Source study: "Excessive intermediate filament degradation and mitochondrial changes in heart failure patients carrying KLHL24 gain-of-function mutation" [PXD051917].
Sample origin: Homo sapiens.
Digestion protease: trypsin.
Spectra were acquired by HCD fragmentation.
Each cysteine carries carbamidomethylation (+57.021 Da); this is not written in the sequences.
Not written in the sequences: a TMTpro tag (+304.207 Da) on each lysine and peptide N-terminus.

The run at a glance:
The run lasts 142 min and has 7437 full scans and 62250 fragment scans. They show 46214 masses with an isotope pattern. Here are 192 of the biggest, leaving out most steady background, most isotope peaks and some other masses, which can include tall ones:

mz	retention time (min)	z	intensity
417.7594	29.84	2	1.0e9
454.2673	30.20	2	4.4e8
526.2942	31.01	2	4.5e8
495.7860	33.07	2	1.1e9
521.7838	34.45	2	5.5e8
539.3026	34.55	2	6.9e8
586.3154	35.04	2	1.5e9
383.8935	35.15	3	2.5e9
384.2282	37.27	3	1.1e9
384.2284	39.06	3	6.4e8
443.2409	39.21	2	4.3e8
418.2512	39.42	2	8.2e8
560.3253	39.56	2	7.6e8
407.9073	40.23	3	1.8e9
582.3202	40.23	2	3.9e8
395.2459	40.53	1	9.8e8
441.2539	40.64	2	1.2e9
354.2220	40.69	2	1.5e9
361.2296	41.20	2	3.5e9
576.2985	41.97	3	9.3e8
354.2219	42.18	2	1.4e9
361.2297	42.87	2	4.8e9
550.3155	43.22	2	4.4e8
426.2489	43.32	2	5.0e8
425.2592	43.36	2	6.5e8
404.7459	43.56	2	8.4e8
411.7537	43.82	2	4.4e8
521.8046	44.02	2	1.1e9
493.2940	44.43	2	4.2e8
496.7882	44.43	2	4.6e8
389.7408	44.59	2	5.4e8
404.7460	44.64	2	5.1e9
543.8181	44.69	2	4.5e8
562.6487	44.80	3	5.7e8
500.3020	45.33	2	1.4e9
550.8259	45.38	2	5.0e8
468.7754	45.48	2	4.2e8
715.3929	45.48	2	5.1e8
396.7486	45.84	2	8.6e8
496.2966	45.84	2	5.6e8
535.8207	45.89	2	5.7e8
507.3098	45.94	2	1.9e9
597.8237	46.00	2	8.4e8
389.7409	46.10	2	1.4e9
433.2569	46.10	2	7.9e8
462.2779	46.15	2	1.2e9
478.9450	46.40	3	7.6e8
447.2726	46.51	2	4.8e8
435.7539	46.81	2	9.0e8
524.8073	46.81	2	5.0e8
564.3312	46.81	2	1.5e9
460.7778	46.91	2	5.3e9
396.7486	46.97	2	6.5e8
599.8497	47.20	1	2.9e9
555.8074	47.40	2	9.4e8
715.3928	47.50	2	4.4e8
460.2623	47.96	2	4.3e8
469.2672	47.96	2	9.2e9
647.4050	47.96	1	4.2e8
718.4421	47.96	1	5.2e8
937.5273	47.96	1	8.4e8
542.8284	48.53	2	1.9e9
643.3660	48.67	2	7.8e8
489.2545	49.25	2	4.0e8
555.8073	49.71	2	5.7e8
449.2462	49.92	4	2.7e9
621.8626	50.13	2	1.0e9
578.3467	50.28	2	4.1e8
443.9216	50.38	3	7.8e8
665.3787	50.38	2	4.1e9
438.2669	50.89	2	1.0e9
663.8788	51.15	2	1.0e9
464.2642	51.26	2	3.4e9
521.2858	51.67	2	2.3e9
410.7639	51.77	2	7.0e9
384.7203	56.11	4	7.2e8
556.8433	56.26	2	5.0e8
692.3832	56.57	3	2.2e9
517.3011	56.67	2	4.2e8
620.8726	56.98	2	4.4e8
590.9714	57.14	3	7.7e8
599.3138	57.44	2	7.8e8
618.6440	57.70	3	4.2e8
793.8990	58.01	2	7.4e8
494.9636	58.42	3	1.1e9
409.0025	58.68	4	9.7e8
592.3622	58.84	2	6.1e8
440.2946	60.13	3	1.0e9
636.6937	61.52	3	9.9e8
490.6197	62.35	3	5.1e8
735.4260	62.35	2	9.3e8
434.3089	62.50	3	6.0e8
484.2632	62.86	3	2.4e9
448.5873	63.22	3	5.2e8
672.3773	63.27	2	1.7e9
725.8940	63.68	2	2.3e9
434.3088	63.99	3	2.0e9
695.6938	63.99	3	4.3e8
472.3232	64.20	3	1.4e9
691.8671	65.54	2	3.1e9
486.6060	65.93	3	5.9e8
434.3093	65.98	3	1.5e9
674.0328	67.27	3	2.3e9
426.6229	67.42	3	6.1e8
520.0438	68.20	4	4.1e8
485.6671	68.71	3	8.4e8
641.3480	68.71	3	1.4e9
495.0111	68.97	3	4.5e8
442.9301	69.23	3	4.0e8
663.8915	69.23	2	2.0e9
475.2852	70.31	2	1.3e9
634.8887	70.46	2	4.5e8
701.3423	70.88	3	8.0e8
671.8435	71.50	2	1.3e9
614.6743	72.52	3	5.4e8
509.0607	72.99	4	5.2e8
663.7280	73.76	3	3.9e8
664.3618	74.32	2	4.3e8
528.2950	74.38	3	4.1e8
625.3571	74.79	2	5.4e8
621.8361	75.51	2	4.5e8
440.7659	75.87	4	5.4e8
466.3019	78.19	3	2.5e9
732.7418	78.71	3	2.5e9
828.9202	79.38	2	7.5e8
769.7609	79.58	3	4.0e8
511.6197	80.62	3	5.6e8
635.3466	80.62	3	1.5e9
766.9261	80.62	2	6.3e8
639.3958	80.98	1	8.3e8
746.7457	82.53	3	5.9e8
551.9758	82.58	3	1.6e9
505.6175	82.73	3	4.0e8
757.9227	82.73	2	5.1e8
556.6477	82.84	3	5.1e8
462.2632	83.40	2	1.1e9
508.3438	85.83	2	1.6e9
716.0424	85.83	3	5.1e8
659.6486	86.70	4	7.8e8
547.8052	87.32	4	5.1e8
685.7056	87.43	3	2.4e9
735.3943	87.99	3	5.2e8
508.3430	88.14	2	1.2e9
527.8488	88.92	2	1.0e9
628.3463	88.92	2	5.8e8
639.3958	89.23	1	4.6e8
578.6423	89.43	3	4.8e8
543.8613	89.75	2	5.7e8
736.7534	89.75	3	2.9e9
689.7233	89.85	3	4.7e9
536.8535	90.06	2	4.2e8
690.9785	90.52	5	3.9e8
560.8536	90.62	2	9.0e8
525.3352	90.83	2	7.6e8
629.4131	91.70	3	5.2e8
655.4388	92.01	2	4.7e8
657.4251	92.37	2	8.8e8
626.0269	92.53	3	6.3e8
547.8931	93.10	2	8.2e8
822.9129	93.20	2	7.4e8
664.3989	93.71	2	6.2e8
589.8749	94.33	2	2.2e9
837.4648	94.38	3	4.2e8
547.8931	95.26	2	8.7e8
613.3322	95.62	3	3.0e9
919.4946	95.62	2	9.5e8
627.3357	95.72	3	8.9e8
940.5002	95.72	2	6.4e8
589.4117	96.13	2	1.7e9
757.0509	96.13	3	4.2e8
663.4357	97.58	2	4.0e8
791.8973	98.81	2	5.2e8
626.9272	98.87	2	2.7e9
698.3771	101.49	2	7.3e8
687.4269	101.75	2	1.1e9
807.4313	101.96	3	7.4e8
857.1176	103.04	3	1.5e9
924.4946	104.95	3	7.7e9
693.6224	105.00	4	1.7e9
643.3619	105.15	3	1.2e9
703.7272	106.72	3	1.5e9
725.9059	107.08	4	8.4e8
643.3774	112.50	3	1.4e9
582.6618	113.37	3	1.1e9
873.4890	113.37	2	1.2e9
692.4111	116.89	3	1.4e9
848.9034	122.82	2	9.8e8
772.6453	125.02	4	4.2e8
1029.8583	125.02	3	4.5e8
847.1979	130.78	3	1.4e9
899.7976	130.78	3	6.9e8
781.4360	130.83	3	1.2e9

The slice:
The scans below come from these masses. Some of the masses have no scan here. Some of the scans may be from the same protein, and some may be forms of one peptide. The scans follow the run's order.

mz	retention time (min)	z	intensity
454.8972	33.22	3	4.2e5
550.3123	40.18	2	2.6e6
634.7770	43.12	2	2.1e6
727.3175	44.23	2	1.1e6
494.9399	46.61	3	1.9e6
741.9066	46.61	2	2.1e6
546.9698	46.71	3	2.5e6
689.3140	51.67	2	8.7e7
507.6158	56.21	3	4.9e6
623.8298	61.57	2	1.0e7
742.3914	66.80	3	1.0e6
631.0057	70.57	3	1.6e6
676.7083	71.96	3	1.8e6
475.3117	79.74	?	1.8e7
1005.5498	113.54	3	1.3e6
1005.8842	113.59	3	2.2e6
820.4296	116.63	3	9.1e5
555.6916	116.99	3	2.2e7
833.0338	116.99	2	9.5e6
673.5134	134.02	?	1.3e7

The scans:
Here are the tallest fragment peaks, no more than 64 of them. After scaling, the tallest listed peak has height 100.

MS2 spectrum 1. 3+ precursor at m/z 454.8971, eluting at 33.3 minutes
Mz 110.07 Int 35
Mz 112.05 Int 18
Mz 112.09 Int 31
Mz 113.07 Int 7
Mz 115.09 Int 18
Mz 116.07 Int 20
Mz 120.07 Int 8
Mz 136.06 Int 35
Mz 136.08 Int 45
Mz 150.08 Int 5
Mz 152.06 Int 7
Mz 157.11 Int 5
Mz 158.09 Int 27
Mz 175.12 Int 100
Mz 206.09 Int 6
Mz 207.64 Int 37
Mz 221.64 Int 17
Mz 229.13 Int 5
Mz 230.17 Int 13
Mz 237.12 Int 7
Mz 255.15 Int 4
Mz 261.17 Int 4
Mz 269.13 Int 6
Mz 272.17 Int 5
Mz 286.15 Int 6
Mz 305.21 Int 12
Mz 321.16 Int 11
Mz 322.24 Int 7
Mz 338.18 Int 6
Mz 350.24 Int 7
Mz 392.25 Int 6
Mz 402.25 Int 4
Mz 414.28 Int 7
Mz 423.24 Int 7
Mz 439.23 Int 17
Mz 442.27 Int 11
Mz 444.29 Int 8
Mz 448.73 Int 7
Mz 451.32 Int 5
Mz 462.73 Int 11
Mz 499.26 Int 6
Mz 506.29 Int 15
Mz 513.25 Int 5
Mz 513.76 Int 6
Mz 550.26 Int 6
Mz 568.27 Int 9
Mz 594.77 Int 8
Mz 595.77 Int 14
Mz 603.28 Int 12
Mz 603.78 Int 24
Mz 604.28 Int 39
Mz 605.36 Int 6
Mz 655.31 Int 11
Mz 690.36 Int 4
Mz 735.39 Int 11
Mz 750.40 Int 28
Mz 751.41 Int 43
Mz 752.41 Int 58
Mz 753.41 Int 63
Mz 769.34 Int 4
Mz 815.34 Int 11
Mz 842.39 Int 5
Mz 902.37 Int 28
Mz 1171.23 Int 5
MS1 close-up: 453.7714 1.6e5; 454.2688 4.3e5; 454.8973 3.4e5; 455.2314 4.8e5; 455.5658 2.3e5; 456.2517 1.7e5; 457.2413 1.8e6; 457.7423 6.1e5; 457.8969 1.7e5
Peaks accounted for: 175.12 = y1 +R | 338.18 = y2 +Y | 439.23 = y3 +T | 568.27 = y4 +E | 655.31 = y5 +S | 815.34 = y6 +C | 902.37 = y7 +S | 462.73 = b5^2 | 513.25 = b6^2 +T | 157.11 = y1-H2O | 158.09 = y1-NH3 | 321.16 = y2-NH3 | 550.26 = y4-H2O | 112.09 = imm. R-NH3 | 136.08 = imm. Y | 305.21 = whole tag | 513.76 = b6^2+i
Interpretation: RSCSETYR
P(correct): 0.99
From: Signal-induced proliferation-associated 1-like protein 1 (SIPA1L1, O43166)

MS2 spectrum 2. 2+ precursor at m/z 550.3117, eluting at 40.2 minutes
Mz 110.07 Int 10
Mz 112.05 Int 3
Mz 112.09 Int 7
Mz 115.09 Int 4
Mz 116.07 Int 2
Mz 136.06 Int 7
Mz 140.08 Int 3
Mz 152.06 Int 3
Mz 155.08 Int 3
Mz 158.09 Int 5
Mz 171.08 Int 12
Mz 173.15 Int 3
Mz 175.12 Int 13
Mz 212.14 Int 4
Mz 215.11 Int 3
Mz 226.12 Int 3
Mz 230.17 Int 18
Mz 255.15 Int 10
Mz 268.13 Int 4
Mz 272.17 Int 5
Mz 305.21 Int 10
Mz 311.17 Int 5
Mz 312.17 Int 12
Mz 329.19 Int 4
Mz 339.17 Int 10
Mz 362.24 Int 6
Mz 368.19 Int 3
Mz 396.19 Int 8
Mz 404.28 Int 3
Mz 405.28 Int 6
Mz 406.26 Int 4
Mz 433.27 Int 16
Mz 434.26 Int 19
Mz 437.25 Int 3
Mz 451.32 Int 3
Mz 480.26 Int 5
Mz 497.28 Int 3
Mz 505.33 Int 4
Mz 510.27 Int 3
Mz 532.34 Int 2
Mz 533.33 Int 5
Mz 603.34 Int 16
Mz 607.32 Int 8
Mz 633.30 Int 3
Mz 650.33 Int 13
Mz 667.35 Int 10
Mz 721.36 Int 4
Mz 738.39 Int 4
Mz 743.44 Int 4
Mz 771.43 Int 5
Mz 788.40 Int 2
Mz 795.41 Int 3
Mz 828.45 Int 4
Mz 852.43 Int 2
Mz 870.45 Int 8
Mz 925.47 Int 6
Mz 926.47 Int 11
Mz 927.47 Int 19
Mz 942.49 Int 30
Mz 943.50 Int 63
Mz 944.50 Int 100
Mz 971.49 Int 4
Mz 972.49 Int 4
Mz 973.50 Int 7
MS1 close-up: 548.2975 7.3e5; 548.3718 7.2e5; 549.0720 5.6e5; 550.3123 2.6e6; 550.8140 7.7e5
Peaks accounted for: 175.12 = y1 +R | 272.17 = y2 +P | 329.19 = y3 +G | 497.28 = y5 +PA | 667.35 = y7 +P[Oxidation]G | 738.39 = y8 +A | 362.24 = b1 +G | 433.27 = b2 +A | 603.34 = b4 +P[Oxidation]G | 771.43 = b6 +PA | 828.45 = b7 +G | 158.09 = y1-NH3 | 255.15 = y2-NH3 | 312.17 = y3-NH3 | 480.26 = y5-NH3 | 650.33 = y7-NH3 | 721.36 = y8-NH3 | 405.28 = a2 | 743.44 = a6 | 226.12 = int GPA | 268.13 = int P[Oxidation]GP | 339.17 = int AP[Oxidation]GP | 396.19 = int P[Oxidation]GPAG | 112.09 = imm. R-NH3 | 305.21 = whole tag
Interpretation: GAP[Oxidation]GPAGPR
P(correct): 0.75
From: Collagen alpha-1(III) chain (COL3A1, P02461), if the peptide is right

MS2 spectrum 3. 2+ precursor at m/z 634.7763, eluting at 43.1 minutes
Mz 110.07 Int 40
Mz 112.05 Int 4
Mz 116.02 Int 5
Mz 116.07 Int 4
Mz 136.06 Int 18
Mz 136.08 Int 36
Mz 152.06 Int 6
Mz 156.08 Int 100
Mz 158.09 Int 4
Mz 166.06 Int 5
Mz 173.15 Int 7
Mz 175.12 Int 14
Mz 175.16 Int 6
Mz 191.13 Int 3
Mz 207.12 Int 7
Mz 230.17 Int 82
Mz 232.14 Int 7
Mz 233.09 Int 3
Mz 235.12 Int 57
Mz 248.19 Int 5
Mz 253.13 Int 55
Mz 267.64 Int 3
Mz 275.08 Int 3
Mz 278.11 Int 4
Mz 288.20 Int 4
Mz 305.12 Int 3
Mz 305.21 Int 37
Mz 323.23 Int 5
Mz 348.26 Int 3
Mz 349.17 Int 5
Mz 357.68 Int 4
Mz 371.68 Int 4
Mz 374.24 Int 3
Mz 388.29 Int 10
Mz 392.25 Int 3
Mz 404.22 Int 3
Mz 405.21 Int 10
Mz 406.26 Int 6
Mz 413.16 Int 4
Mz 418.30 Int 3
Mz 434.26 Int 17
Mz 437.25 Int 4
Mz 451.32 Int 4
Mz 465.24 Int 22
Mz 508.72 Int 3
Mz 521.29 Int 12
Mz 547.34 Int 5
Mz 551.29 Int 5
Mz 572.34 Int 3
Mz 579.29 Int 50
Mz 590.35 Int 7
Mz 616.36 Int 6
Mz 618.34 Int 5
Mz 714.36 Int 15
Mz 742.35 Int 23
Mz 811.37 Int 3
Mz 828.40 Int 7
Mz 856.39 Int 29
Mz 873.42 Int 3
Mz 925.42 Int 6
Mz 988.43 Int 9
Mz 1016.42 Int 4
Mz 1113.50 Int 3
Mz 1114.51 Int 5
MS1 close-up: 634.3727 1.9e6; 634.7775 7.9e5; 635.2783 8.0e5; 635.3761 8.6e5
Peaks accounted for: 156.08 = y1 +H | 253.13 = y2 +P | 413.16 = y3 +C | 465.24 = b1 +C | 579.29 = b2 +N | 742.35 = b3 +Y | 856.39 = b4 +N | 1016.42 = b5 +C | 235.12 = y2-H2O | 437.25 = a1 | 551.29 = a2 | 714.36 = a3 | 828.40 = a4 | 988.43 = a5 | 275.08 = int NC | 278.11 = int NY | 110.07 = imm. H | 136.08 = imm. Y | 305.21 = whole tag
Interpretation: CNYNCPH
P(correct): 0.99
From: CCN family member 1 (CCN1, O00622)

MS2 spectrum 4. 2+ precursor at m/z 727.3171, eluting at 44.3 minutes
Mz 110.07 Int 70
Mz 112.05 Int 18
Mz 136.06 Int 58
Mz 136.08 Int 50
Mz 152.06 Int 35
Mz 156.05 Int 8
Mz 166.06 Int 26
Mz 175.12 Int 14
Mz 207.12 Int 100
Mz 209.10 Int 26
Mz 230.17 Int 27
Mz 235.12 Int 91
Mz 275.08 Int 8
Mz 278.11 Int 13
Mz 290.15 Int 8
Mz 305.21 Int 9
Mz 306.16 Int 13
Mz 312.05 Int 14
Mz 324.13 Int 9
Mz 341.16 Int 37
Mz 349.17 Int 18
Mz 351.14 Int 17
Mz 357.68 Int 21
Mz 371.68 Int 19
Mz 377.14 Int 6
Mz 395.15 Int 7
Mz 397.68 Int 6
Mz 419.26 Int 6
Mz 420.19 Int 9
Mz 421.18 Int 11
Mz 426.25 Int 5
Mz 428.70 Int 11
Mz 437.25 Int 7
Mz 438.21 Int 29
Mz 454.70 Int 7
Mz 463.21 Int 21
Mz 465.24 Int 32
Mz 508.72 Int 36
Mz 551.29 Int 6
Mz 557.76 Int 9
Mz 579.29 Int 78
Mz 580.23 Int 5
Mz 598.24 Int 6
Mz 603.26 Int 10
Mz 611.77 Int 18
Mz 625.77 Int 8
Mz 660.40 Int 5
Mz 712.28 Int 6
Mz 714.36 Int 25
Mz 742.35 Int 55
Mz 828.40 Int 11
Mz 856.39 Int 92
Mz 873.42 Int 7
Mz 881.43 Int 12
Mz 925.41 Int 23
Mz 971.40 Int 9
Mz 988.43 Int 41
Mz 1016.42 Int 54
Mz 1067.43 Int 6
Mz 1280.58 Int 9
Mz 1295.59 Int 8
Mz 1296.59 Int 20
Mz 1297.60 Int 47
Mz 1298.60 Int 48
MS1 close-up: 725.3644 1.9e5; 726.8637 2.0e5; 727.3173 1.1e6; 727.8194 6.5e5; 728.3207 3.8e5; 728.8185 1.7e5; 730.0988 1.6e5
Compared with scan 3, this peptide measures about 185.08 Da heavier. Recurring here: scan 3's b1, b2, b3, b4 and b5. Shifted by that mass: scan 3's y1 to 341.16 (y3 here), y2 to 438.21 (y4 here), y3 to 598.24 (y5 here).
Peaks accounted for: 341.16 = y3 +HAN | 438.21 = y4 +P | 598.24 = y5 +C | 712.28 = y6 +N | 465.24 = b1 +C | 579.29 = b2 +N | 742.35 = b3 +Y | 856.39 = b4 +N | 1016.42 = b5 +C | 625.77 = b7^2 +PH | 324.13 = y3-NH3 | 421.18 = y4-NH3 | 437.25 = a1 | 551.29 = a2 | 714.36 = a3 | 828.40 = a4 | 988.43 = a5 | 306.16 = int PHA | 395.15 = int CPH | 110.07 = imm. H | 136.08 = imm. Y | 305.21 = whole tag
Interpretation: CNYNCPHAN
P(correct): 0.99
From: CCN family member 1 (CCN1, O00622)

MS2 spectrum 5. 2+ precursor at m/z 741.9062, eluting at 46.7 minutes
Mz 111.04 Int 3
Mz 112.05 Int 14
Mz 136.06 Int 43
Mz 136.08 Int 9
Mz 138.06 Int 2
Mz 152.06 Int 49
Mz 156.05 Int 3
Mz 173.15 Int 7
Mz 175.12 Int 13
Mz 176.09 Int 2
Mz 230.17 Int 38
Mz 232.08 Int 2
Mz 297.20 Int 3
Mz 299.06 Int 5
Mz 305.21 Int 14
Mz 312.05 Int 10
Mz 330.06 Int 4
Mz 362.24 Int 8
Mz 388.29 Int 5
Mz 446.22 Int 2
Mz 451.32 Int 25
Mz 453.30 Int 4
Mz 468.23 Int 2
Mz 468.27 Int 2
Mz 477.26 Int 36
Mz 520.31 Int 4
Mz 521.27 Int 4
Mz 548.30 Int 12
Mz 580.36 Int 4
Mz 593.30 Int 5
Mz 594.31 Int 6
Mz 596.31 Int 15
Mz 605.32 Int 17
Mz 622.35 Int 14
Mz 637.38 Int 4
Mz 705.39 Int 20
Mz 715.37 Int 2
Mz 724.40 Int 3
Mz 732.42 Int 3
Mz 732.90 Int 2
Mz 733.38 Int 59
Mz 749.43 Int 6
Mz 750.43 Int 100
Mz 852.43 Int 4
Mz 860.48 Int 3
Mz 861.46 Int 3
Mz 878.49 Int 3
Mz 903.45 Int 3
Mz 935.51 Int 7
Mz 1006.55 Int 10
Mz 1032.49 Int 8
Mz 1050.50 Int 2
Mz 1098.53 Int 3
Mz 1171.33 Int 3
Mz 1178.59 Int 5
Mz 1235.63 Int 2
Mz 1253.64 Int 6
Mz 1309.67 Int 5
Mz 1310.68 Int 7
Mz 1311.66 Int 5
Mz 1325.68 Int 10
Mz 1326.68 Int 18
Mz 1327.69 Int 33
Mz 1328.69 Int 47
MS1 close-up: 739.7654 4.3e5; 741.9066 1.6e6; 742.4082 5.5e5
Peaks accounted for: 451.32 = y1 +K | 580.36 = y2 +E | 637.38 = y3 +G | 750.43 = y4 +P[Oxidation] | 878.49 = y5 +Q | 935.51 = y6 +G | 1006.55 = y7 +A | 362.24 = b1 +G | 477.26 = b2 +D | 548.30 = b3 +A | 605.32 = b4 +G | 733.38 = b5 +Q | 903.45 = b7 +P[Oxidation]G | 1032.49 = b8 +E | 732.42 = y4-H2O | 860.48 = y5-H2O | 861.46 = y5-NH3 | 715.37 = b5-H2O | 520.31 = a3 | 705.39 = a5 | 732.90 = p-H2O^2 | 305.21 = whole tag
Interpretation: GDAGQP[Oxidation]GEK
P(correct): 0.90
From: Collagen alpha-1(III) chain (COL3A1, P02461)

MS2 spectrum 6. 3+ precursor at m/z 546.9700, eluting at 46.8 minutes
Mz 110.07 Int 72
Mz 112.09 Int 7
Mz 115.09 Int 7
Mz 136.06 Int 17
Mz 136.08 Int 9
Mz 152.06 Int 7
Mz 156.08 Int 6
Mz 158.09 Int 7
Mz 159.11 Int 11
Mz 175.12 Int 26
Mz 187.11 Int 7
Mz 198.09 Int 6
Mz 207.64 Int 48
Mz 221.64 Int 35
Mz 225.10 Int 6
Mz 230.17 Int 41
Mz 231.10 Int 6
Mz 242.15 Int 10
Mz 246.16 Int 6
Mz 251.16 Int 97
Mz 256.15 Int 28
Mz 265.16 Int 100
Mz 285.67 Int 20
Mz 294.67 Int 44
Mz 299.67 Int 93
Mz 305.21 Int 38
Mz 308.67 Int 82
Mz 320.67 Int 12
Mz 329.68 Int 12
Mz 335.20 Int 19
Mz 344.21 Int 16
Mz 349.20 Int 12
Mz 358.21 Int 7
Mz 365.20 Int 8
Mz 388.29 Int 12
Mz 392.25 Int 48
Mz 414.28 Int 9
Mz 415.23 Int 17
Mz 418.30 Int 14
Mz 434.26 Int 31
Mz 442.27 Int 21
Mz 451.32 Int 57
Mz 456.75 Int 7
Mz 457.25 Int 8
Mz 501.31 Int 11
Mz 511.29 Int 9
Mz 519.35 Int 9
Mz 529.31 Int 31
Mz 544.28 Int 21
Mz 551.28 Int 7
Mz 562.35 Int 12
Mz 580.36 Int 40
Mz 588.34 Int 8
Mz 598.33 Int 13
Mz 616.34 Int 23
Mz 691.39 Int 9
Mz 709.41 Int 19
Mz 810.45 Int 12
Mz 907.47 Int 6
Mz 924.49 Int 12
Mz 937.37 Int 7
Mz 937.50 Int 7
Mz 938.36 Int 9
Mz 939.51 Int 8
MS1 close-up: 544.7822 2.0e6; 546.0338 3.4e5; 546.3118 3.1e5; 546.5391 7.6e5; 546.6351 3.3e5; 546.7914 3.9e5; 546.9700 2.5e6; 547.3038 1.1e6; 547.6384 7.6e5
Peaks accounted for: 451.32 = y1 +K | 580.36 = y2 +E | 709.41 = y3 +E | 810.45 = y4 +T | 924.49 = y5 +N | 392.25 = b1 +S | 529.31 = b2 +H | 265.16 = b2^2 | 616.34 = b3 +S | 308.67 = b3^2 | 358.21 = b4^2 +V | 415.23 = b5^2 +N | 562.35 = y2-H2O | 691.39 = y3-H2O | 907.47 = y5-NH3 | 511.29 = b2-H2O | 256.15 = b2-H2O^2 | 598.33 = b3-H2O | 299.67 = b3-H2O^2 | 349.20 = b4-H2O^2 | 456.75 = b6-H2O^2 | 501.31 = a2 | 588.34 = a3 | 159.11 = int SV-CO | 187.11 = int SV | 225.10 = int HS | 231.10 = int TE | 110.07 = imm. H | 305.21 = whole tag | 457.25 = b6-H2O^2+i
Interpretation: SHSVNTEEK
P(correct): 0.99
From: Msx2-interacting protein (SPEN, Q96T58)

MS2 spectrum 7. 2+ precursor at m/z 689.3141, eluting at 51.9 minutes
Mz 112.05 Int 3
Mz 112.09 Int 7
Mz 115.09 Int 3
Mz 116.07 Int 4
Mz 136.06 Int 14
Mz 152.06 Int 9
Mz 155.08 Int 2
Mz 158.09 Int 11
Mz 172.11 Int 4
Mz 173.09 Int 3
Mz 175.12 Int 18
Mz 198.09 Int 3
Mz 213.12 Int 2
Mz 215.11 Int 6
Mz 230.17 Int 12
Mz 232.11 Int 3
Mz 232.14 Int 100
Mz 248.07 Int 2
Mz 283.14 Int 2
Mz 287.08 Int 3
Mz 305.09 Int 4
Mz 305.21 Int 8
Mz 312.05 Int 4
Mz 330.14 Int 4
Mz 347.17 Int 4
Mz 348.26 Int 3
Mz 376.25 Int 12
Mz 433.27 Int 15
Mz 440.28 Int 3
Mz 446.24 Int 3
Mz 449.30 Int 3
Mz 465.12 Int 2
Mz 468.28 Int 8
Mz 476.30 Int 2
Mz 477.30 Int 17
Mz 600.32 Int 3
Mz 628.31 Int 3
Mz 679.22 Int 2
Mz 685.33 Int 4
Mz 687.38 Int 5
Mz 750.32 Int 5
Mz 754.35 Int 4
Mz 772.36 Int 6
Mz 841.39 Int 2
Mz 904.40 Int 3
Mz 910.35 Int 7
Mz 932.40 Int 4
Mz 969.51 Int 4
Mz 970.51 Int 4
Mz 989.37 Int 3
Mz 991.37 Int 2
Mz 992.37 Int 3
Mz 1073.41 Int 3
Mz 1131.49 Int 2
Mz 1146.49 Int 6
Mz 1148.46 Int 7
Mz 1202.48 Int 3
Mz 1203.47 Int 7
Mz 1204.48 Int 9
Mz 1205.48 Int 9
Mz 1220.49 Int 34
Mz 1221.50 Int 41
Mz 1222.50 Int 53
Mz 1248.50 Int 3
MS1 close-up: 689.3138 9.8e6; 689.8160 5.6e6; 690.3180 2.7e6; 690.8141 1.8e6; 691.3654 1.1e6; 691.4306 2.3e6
Peaks accounted for: 175.12 = y1 +R | 232.14 = y2 +G | 347.17 = y3 +D | 446.24 = y4 +V | 750.32 = y7 +GSC | 910.35 = y8 +C | 468.28 = b1 +Y | 628.31 = b2 +C | 685.33 = b3 +G | 772.36 = b4 +S | 932.40 = b5 +C | 1146.49 = b7 +VD | 158.09 = y1-NH3 | 215.11 = y2-NH3 | 330.14 = y3-NH3 | 754.35 = b4-H2O | 440.28 = a1 | 600.32 = a2 | 904.40 = a5 | 287.08 = int CGS-H2O | 305.09 = int CGS | 465.12 = int CGSC | 112.09 = imm. R-NH3 | 305.21 = whole tag
Interpretation: YCGSCVDGR
P(correct): 0.99
From: CCN family member 1 (CCN1, O00622)

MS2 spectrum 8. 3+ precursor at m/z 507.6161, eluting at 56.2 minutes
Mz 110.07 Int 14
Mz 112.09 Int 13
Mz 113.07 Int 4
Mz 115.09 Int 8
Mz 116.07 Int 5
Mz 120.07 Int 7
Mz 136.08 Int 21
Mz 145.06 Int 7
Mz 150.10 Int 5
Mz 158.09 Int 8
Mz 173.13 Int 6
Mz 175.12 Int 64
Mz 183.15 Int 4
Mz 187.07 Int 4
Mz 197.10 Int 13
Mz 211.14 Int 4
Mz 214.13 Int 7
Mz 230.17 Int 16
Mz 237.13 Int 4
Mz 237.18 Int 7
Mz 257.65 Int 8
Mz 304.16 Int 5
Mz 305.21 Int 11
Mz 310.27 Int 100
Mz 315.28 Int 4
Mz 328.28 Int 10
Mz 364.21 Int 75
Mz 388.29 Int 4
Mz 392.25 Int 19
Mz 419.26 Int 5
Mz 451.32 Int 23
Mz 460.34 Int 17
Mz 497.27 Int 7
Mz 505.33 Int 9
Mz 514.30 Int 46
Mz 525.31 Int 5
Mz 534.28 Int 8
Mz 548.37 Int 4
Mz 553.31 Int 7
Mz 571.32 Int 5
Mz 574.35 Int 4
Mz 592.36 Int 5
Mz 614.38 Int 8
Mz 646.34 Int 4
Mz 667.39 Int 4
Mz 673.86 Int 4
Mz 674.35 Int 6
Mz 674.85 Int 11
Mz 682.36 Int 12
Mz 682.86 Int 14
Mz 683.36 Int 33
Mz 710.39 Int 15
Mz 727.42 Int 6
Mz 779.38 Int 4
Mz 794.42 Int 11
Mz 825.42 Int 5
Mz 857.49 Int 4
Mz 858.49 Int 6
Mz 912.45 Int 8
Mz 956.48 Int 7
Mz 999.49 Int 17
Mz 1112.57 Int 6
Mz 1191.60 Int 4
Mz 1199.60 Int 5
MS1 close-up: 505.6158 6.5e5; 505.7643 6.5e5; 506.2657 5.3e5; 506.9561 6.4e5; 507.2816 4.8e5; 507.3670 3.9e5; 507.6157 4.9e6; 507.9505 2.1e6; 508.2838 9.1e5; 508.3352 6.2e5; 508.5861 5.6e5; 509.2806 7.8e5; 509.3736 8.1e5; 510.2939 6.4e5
Peaks accounted for: 175.12 = y1 +R | 304.16 = y2 +E | 514.30 = y4 +PL | 257.65 = y4^2 | 727.42 = y6 +GR | 364.21 = y6^2 | 392.25 = b1 +S | 505.33 = b2 +I | 592.36 = b3 +S | 794.42 = b5 +SD | 158.09 = y1-NH3 | 497.27 = y4-NH3 | 710.39 = y6-NH3 | 825.42 = y7-NH3 | 912.45 = y8-NH3 | 999.49 = y9-NH3 | 1112.57 = y10-NH3 | 574.35 = b3-H2O | 183.15 = int PL-CO | 211.14 = int PL | 214.13 = int GR | 112.09 = imm. R-NH3 | 305.21 = whole tag
Interpretation: SISSDGRPLER
P(correct): 0.99
From: Signal-induced proliferation-associated 1-like protein 1 (SIPA1L1, O43166)

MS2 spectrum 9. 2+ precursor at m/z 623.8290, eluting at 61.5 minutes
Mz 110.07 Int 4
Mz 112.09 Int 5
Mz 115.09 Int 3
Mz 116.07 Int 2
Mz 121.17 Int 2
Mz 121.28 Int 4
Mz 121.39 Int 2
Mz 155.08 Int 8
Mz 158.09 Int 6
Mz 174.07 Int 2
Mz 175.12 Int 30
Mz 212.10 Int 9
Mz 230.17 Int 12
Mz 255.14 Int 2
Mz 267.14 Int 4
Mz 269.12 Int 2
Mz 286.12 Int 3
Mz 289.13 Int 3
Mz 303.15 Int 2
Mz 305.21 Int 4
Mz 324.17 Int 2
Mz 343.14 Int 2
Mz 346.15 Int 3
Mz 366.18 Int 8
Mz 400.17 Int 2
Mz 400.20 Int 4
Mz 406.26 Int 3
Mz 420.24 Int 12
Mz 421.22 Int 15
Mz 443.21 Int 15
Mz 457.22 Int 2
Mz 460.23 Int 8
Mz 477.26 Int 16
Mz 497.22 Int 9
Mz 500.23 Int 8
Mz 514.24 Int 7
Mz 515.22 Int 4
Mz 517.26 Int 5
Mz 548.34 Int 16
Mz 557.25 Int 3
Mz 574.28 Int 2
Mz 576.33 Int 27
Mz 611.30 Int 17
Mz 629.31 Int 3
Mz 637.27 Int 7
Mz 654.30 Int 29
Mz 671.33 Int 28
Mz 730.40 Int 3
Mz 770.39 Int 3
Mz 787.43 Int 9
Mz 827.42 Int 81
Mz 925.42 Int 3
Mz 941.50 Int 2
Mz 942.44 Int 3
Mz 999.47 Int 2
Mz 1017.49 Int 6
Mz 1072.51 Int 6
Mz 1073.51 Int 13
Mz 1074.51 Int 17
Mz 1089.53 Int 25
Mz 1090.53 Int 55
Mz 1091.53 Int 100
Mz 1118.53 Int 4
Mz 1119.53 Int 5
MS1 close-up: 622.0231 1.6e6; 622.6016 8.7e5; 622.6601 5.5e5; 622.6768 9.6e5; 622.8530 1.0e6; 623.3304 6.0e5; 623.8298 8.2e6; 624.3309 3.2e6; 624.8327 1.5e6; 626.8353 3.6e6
Peaks accounted for: 175.12 = y1 +R | 460.23 = y4 +PGM | 517.26 = y5 +G | 574.28 = y6 +G | 671.33 = y7 +P | 770.39 = y8 +V | 827.42 = y9 +G | 420.24 = b1 +D | 477.26 = b2 +G | 576.33 = b3 +V | 730.40 = b5 +PG | 787.43 = b6 +G | 941.50 = b8 +PG | 158.09 = y1-NH3 | 289.13 = y2-NH3 | 346.15 = y3-NH3 | 443.21 = y4-NH3 | 500.23 = y5-NH3 | 557.25 = y6-NH3 | 654.30 = y7-NH3 | 548.34 = a3 | 155.08 = int PG | 212.10 = int PGG | 269.12 = int GGPG | 286.12 = int PGM | 343.14 = int GPGM | 366.18 = int PGGPG | 497.22 = int PGGPGM | 112.09 = imm. R-NH3 | 305.21 = whole tag
Interpretation: DGVPGGPGMR
P(correct): 0.99
From: Collagen alpha-1(III) chain (COL3A1, P02461)

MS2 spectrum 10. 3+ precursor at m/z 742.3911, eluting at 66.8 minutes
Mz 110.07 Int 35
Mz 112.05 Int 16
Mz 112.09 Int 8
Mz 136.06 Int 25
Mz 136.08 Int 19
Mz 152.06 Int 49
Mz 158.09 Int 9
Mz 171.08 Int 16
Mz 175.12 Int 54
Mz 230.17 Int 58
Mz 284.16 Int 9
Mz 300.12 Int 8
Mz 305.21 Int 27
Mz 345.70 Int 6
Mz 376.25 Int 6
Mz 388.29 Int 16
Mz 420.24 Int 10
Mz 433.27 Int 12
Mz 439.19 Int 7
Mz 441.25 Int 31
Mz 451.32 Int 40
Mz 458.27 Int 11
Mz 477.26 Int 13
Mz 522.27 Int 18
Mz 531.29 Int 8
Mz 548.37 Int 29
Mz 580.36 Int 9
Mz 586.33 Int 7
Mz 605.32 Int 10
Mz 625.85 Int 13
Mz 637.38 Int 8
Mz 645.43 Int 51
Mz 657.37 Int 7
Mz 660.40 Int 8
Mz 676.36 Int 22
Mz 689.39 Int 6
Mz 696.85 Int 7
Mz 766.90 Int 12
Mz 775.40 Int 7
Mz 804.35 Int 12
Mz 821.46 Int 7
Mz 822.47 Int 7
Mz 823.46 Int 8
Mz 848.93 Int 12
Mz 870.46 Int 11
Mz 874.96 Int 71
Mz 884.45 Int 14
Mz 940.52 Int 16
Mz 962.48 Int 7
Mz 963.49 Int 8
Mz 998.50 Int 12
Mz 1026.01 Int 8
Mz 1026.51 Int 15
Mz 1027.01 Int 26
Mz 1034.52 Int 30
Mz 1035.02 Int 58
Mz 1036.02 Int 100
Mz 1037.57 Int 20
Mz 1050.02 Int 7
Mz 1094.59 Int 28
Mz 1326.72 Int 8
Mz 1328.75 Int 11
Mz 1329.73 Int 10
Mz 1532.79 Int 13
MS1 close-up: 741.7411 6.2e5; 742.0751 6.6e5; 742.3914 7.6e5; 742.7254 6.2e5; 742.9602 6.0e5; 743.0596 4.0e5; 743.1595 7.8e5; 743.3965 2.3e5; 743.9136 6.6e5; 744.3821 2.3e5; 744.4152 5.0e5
Peaks accounted for: 175.12 = y1 +R | 458.27 = y4 +P[Oxidation]GL | 586.33 = y6 +GA | 657.37 = y7 +A | 940.52 = y10 +P[Oxidation]GL | 1037.57 = y11 +P | 1094.59 = y12 +G | 625.85 = y13^2 +R | 775.40 = y16^2 +P[Oxidation]GE | 874.96 = y19^2 +AGA | 477.26 = b2 +GD | 605.32 = b4 +AG | 676.36 = b5 +A | 848.93 = b16^2 | 884.45 = b17^2 +A | 158.09 = y1-NH3 | 441.25 = y4-NH3 | 1532.79 = y16-NH3 | 766.90 = y16-NH3^2 | 284.16 = int P[Oxidation]GL | 300.12 = int P[Oxidation]GE | 112.09 = imm. R-NH3 | 305.21 = whole tag
Interpretation: GDAGAP[Oxidation]GERGPP[Oxidation]GLAGAP[Oxidation]GLR
P(correct): 0.70
From: Collagen alpha-1(III) chain (COL3A1, P02461), if the peptide is right

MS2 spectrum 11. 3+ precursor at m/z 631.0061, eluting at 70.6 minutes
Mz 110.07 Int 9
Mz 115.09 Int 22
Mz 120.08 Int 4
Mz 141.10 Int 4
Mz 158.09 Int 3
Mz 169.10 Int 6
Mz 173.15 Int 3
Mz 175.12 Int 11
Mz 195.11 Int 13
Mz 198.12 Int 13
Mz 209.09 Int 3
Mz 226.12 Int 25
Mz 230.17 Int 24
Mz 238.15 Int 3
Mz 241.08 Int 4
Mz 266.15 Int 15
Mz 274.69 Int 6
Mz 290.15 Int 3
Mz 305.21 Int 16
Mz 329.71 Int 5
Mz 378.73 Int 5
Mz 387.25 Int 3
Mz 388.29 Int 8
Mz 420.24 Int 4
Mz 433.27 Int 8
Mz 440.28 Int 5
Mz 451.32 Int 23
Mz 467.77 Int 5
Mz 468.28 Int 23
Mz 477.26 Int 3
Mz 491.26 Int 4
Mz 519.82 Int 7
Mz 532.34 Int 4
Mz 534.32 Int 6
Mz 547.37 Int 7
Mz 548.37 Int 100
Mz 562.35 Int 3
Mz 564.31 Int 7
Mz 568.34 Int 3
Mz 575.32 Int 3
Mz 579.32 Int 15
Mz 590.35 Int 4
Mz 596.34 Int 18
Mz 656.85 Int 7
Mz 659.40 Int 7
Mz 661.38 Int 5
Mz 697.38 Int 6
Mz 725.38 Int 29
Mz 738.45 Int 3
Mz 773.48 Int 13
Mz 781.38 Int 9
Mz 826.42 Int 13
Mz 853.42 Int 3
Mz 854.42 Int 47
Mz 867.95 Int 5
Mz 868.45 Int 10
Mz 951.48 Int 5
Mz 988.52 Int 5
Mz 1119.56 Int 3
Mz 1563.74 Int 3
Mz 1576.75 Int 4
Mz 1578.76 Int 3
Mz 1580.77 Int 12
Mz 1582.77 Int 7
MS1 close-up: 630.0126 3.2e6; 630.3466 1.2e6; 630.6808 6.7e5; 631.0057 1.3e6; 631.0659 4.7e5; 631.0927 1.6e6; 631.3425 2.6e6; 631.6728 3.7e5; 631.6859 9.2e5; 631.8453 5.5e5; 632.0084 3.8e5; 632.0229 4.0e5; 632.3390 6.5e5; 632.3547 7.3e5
Peaks accounted for: 175.12 = y1 +R | 579.32 = y5 | 781.38 = y7 +SD | 656.85 = b6^2 | 158.09 = y1-NH3 | 120.08 = imm. F | 305.21 = whole tag
Interpretation: KEEDSDFISGR
P(correct): 0.90
From: Msx2-interacting protein (SPEN, Q96T58)

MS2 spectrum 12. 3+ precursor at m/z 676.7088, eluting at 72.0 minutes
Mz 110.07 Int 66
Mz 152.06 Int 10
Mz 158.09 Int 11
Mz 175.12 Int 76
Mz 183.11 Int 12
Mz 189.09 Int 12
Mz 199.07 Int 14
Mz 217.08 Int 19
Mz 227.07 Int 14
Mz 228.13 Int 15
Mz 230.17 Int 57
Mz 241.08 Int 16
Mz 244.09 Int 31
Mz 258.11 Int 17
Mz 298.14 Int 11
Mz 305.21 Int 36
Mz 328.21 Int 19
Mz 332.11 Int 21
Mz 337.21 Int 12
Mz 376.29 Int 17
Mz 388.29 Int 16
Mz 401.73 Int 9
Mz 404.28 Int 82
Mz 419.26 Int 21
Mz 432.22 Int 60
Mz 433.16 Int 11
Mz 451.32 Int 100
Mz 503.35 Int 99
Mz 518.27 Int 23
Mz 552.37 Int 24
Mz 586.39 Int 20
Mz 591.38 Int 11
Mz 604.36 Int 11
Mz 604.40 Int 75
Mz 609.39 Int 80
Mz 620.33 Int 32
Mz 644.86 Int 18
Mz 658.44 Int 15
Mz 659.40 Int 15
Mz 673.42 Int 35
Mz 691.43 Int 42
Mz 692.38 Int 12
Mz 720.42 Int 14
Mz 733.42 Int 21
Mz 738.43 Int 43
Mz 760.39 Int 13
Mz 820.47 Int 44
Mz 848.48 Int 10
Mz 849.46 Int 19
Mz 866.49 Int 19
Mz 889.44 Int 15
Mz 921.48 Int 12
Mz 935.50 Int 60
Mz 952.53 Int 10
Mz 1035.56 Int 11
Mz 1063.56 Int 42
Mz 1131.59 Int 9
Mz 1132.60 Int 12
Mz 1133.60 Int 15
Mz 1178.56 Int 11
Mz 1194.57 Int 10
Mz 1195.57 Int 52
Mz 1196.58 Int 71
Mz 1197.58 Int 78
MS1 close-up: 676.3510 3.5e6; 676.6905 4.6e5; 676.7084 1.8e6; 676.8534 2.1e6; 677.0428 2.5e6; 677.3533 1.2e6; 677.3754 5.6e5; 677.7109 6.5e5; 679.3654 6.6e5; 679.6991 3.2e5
Peaks accounted for: 451.32 = y1 +K | 552.37 = y2 +T | 609.39 = y3 +G | 738.43 = y4 +E | 866.49 = y5 +Q | 404.28 = b1 +V | 503.35 = b2 +V | 604.40 = b3 +T | 691.43 = b4 +S | 820.47 = b5 +E | 935.50 = b6 +D | 1063.56 = b7 +Q | 591.38 = y3-H2O | 720.42 = y4-H2O | 848.48 = y5-H2O | 849.46 = y5-NH3 | 586.39 = b3-H2O | 673.42 = b4-H2O | 376.29 = a1 | 1035.56 = a7 | 189.09 = int TS | 199.07 = int SE-H2O | 217.08 = int SE | 228.13 = int QV | 244.09 = int DQ | 258.11 = int QE | 332.11 = int SED | 433.16 = int TSED | 305.21 = whole tag
Interpretation: VVTSEDQVQEGTK
P(correct): 0.99
From: Cytoskeleton-associated protein 2 (CKAP2, Q8WWK9)

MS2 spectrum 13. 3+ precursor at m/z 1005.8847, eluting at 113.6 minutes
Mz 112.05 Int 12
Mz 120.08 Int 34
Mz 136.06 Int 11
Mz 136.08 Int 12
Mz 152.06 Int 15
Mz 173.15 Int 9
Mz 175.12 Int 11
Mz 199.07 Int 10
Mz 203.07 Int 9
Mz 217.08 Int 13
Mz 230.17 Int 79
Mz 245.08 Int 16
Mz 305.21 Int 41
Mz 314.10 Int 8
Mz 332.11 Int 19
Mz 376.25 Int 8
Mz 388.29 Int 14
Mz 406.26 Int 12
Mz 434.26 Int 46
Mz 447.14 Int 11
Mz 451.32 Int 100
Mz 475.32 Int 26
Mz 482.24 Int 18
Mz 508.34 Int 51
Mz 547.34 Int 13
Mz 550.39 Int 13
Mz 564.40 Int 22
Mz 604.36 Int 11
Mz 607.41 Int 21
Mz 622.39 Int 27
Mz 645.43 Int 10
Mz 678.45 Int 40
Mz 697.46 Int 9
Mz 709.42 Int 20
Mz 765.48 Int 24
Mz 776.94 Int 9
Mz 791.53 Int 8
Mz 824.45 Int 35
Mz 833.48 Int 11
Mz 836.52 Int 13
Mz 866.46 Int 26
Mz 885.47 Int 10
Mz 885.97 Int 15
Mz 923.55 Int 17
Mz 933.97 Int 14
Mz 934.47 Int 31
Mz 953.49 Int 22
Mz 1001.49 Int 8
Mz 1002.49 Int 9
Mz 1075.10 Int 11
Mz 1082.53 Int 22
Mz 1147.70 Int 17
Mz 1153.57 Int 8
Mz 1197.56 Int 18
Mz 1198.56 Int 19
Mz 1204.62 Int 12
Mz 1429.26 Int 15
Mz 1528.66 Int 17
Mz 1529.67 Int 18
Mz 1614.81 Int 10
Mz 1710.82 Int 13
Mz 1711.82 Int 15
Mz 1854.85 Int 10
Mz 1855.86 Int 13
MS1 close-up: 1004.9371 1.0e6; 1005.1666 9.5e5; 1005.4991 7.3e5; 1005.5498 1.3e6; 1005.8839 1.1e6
Peaks accounted for: 451.32 = y1 +K | 508.34 = y2 +G | 607.41 = y3 +V | 678.45 = y4 +A | 791.53 = y5 +I | 1147.70 = y8 +NEL | 434.26 = b1 +E | 547.34 = b2 +L | 604.36 = b3 +G | 866.46 = b5 +FD | 1153.57 = b8 +ASE | 933.97 = b14^2 | 406.26 = a1 | 120.08 = imm. F | 305.21 = whole tag | 934.47 = b14^2+i
Interpretation: ELGFDASEVELTRN[Deamidated]NELIAVGK picked at isotope +2
P(correct): 0.90
From: CCN family member 1 (CCN1, O00622)

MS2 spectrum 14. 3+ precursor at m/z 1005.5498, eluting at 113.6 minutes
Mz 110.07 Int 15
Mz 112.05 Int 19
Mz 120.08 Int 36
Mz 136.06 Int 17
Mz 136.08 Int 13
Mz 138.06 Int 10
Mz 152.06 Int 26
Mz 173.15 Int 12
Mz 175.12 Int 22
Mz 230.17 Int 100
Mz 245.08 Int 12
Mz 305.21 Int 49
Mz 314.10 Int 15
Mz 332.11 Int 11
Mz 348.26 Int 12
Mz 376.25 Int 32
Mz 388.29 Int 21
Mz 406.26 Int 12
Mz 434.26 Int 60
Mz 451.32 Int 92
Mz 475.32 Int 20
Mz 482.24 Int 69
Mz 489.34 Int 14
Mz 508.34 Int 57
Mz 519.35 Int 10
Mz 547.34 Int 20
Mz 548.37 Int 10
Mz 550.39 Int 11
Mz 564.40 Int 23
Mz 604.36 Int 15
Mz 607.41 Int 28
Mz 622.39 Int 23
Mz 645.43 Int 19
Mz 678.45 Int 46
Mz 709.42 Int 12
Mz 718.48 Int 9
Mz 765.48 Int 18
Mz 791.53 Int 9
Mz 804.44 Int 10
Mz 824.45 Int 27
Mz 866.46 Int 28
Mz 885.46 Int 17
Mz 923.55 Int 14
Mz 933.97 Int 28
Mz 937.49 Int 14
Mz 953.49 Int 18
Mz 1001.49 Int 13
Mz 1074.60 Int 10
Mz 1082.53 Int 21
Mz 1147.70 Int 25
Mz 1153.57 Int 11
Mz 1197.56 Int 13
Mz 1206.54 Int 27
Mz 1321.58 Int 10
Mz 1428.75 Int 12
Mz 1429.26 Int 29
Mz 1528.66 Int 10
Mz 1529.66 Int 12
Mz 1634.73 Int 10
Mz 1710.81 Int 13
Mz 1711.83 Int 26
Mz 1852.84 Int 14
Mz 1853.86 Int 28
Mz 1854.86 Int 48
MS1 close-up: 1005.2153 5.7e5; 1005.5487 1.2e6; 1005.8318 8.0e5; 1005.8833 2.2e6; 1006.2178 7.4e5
Peaks accounted for: 451.32 = y1 +K | 508.34 = y2 +G | 607.41 = y3 +V | 678.45 = y4 +A | 791.53 = y5 +I | 1147.70 = y8 +NEL | 1074.60 = y17^2 | 434.26 = b1 +E | 547.34 = b2 +L | 604.36 = b3 +G | 866.46 = b5 +FD | 937.49 = b6 +A | 1153.57 = b8 +SE | 933.97 = b14^2 | 406.26 = a1 | 519.35 = a2 | 120.08 = imm. F | 305.21 = whole tag
Interpretation: ELGFDASEVELTRN[Deamidated]NELIAVGK picked at isotope +1
P(correct): 0.90
From: CCN family member 1 (CCN1, O00622)

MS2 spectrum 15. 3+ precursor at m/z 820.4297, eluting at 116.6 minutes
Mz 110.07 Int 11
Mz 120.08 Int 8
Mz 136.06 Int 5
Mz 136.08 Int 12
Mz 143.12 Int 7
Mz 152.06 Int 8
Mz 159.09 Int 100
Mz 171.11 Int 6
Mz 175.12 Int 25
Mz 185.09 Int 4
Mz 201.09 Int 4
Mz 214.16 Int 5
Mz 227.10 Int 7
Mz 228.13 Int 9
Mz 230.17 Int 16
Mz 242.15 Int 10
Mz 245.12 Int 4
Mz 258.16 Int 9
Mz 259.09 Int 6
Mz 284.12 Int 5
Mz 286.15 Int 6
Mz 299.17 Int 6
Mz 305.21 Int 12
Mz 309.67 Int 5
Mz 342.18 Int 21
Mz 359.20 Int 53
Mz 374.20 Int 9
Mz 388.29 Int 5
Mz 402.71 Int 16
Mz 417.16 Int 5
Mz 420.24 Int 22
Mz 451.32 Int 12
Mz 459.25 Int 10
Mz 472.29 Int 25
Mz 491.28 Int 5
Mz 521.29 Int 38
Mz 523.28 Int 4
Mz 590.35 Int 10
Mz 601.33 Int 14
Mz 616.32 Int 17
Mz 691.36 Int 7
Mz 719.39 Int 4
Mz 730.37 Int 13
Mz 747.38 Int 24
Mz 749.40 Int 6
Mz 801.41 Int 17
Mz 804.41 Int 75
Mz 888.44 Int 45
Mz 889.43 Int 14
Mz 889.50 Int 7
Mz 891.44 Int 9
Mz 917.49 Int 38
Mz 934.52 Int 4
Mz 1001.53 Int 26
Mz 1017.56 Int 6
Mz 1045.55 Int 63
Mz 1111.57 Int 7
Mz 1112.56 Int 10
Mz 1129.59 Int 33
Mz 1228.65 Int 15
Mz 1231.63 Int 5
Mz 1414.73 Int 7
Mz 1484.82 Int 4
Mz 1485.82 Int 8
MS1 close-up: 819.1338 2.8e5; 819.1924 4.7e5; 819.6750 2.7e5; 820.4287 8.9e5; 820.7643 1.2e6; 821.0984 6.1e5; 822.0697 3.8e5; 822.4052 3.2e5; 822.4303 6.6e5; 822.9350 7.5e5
Peaks accounted for: 175.12 = y1 +R | 359.20 = y3 +PS | 472.29 = y4 +I | 601.33 = y5 +E | 730.37 = y6 +E | 801.41 = y7 +A | 888.44 = y8 +S | 1001.53 = y9 +L | 1129.59 = y10 +Q | 1228.65 = y11 +V | 1414.73 = y12 +W | 420.24 = b1 +D | 521.29 = b2 +T | 747.38 = b4 +PE | 804.41 = b5 +G | 917.49 = b6 +L | 1045.55 = b7 +Q | 1231.63 = b8 +W | 245.12 = y2-NH3 | 342.18 = y3-NH3 | 228.13 = y4-NH3^2 | 1111.57 = y10-H2O | 1112.56 = y10-NH3 | 590.35 = a3 | 719.39 = a4 | 889.50 = a6 | 1017.56 = a7 | 143.12 = int GL-CO | 171.11 = int GL | 185.09 = int PS | 201.09 = int AE | 214.16 = int LQ-CO | 227.10 = int PE | 242.15 = int LQ | 258.16 = int WV-CO | 259.09 = int EE | 284.12 = int PEG | 286.15 = int WV | 299.17 = int GLQ | 417.16 = int SAEE | 159.09 = imm. W | 305.21 = whole tag
Interpretation: DTPEGLQWVQLSAEEIPSR
P(correct): 0.99
From: Bromodomain adjacent to zinc finger domain protein 2A (BAZ2A, Q9UIF9)

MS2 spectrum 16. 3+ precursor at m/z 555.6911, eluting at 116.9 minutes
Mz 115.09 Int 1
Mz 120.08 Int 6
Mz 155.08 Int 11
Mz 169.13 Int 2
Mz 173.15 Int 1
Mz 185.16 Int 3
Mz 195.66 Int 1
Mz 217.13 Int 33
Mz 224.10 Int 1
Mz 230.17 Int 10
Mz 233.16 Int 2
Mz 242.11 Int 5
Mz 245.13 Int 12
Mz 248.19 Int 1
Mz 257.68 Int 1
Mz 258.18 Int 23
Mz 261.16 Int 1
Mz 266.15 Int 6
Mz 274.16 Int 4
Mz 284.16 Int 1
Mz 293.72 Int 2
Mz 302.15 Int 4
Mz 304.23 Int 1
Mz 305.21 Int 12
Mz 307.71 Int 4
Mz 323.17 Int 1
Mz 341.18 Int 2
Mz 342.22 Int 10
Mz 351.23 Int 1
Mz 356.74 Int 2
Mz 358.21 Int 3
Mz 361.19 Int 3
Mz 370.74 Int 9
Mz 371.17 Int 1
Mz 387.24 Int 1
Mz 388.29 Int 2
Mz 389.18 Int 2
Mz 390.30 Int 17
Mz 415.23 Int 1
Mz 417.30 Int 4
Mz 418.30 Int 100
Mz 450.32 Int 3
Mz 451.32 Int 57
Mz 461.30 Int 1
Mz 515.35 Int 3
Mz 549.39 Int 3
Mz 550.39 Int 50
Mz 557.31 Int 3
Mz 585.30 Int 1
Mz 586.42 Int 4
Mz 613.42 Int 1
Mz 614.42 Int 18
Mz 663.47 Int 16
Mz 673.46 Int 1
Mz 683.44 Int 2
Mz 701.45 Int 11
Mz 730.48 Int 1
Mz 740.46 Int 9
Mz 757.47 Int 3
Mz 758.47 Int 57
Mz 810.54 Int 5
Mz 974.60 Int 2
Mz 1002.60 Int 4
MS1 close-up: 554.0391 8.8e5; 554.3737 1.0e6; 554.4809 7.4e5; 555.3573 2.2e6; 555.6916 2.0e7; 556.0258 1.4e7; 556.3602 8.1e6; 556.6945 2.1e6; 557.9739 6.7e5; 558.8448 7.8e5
Peaks accounted for: 451.32 = y1 +K | 550.39 = y2 +V | 663.47 = y3 +L | 810.54 = y4 +F | 418.30 = b1 +I | 515.35 = b2 +P | 614.42 = b3 +V | 701.45 = b4 +S | 758.47 = b5 +G | 1002.60 = b7 +PF | 683.44 = b4-H2O | 740.46 = b5-H2O | 390.30 = a1 | 586.42 = a3 | 673.46 = a4 | 730.48 = a5 | 974.60 = a7 | 155.08 = int GP | 217.13 = int PF-CO | 224.10 = int SGP-H2O | 233.16 = int FL-CO | 242.11 = int SGP | 245.13 = int PF | 261.16 = int FL | 266.15 = int PVS-H2O | 284.16 = int PVS | 302.15 = int GPF | 341.18 = int PVSG | 358.21 = int PFL | 389.18 = int SGPF | 415.23 = int GPFL | 585.30 = int PVSGPF | 120.08 = imm. F | 305.21 = whole tag
Interpretation: IPVSGPFLVK
P(correct): 0.99
From: Insulin-like growth factor 2 mRNA-binding protein 3 (IGF2BP3, O00425)

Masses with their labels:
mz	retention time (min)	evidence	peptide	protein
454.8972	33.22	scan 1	RSCSETYR	SIPA1L1
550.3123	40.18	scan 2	GAP[Oxidation]GPAGPR (uncertain)	COL3A1, if the peptide is right
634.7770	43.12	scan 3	CNYNCPH	CCN1
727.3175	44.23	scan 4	CNYNCPHAN	CCN1
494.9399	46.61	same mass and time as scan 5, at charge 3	GDAGQP[Oxidation]GEK	COL3A1
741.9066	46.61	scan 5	GDAGQP[Oxidation]GEK	COL3A1
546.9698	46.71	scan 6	SHSVNTEEK	SPEN
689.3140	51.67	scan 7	YCGSCVDGR	CCN1
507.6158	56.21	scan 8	SISSDGRPLER	SIPA1L1
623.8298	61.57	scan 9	DGVPGGPGMR	COL3A1
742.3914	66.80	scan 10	GDAGAP[Oxidation]GERGPP[Oxidation]GLAGAP[Oxidation]GLR (uncertain)	COL3A1, if the peptide is right
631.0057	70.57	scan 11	KEEDSDFISGR	SPEN
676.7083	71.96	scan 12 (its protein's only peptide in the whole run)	VVTSEDQVQEGTK	CKAP2 (rests on one peptide)
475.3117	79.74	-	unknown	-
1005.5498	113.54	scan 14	ELGFDASEVELTRN[Deamidated]NELIAVGK picked at isotope +1	CCN1
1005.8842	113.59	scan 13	ELGFDASEVELTRN[Deamidated]NELIAVGK picked at isotope +2	CCN1
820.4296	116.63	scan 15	DTPEGLQWVQLSAEEIPSR	BAZ2A
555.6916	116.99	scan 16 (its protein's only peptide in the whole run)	IPVSGPFLVK	IGF2BP3 (rests on one peptide)
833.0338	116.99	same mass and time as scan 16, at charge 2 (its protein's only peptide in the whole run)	IPVSGPFLVK	IGF2BP3 (rests on one peptide)
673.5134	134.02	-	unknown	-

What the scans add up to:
- Scans 1 and 8: 2 peptides of Signal-induced proliferation-associated 1-like protein 1 (SIPA1L1, O43166). These scans cover residues 1035-1042 and 1114-1124 of its 1804 residues.
- Scans 3, 4, 7, 13 and 14: 4 peptides of CCN family member 1 (CCN1, O00622). These scans cover residues 182-203, 313-321 and 355-363 of its 381 residues.
- Scans 5 and 9: 2 peptides of Collagen alpha-1(III) chain (COL3A1, P02461). These scans cover residues 527-536 and 924-932 of its 1466 residues. Scans 2 and 10 may belong here too.
- Scans 6 and 11: 2 peptides of Msx2-interacting protein (SPEN, Q96T58). These scans cover residues 1150-1158 and 1549-1559 of its 3664 residues.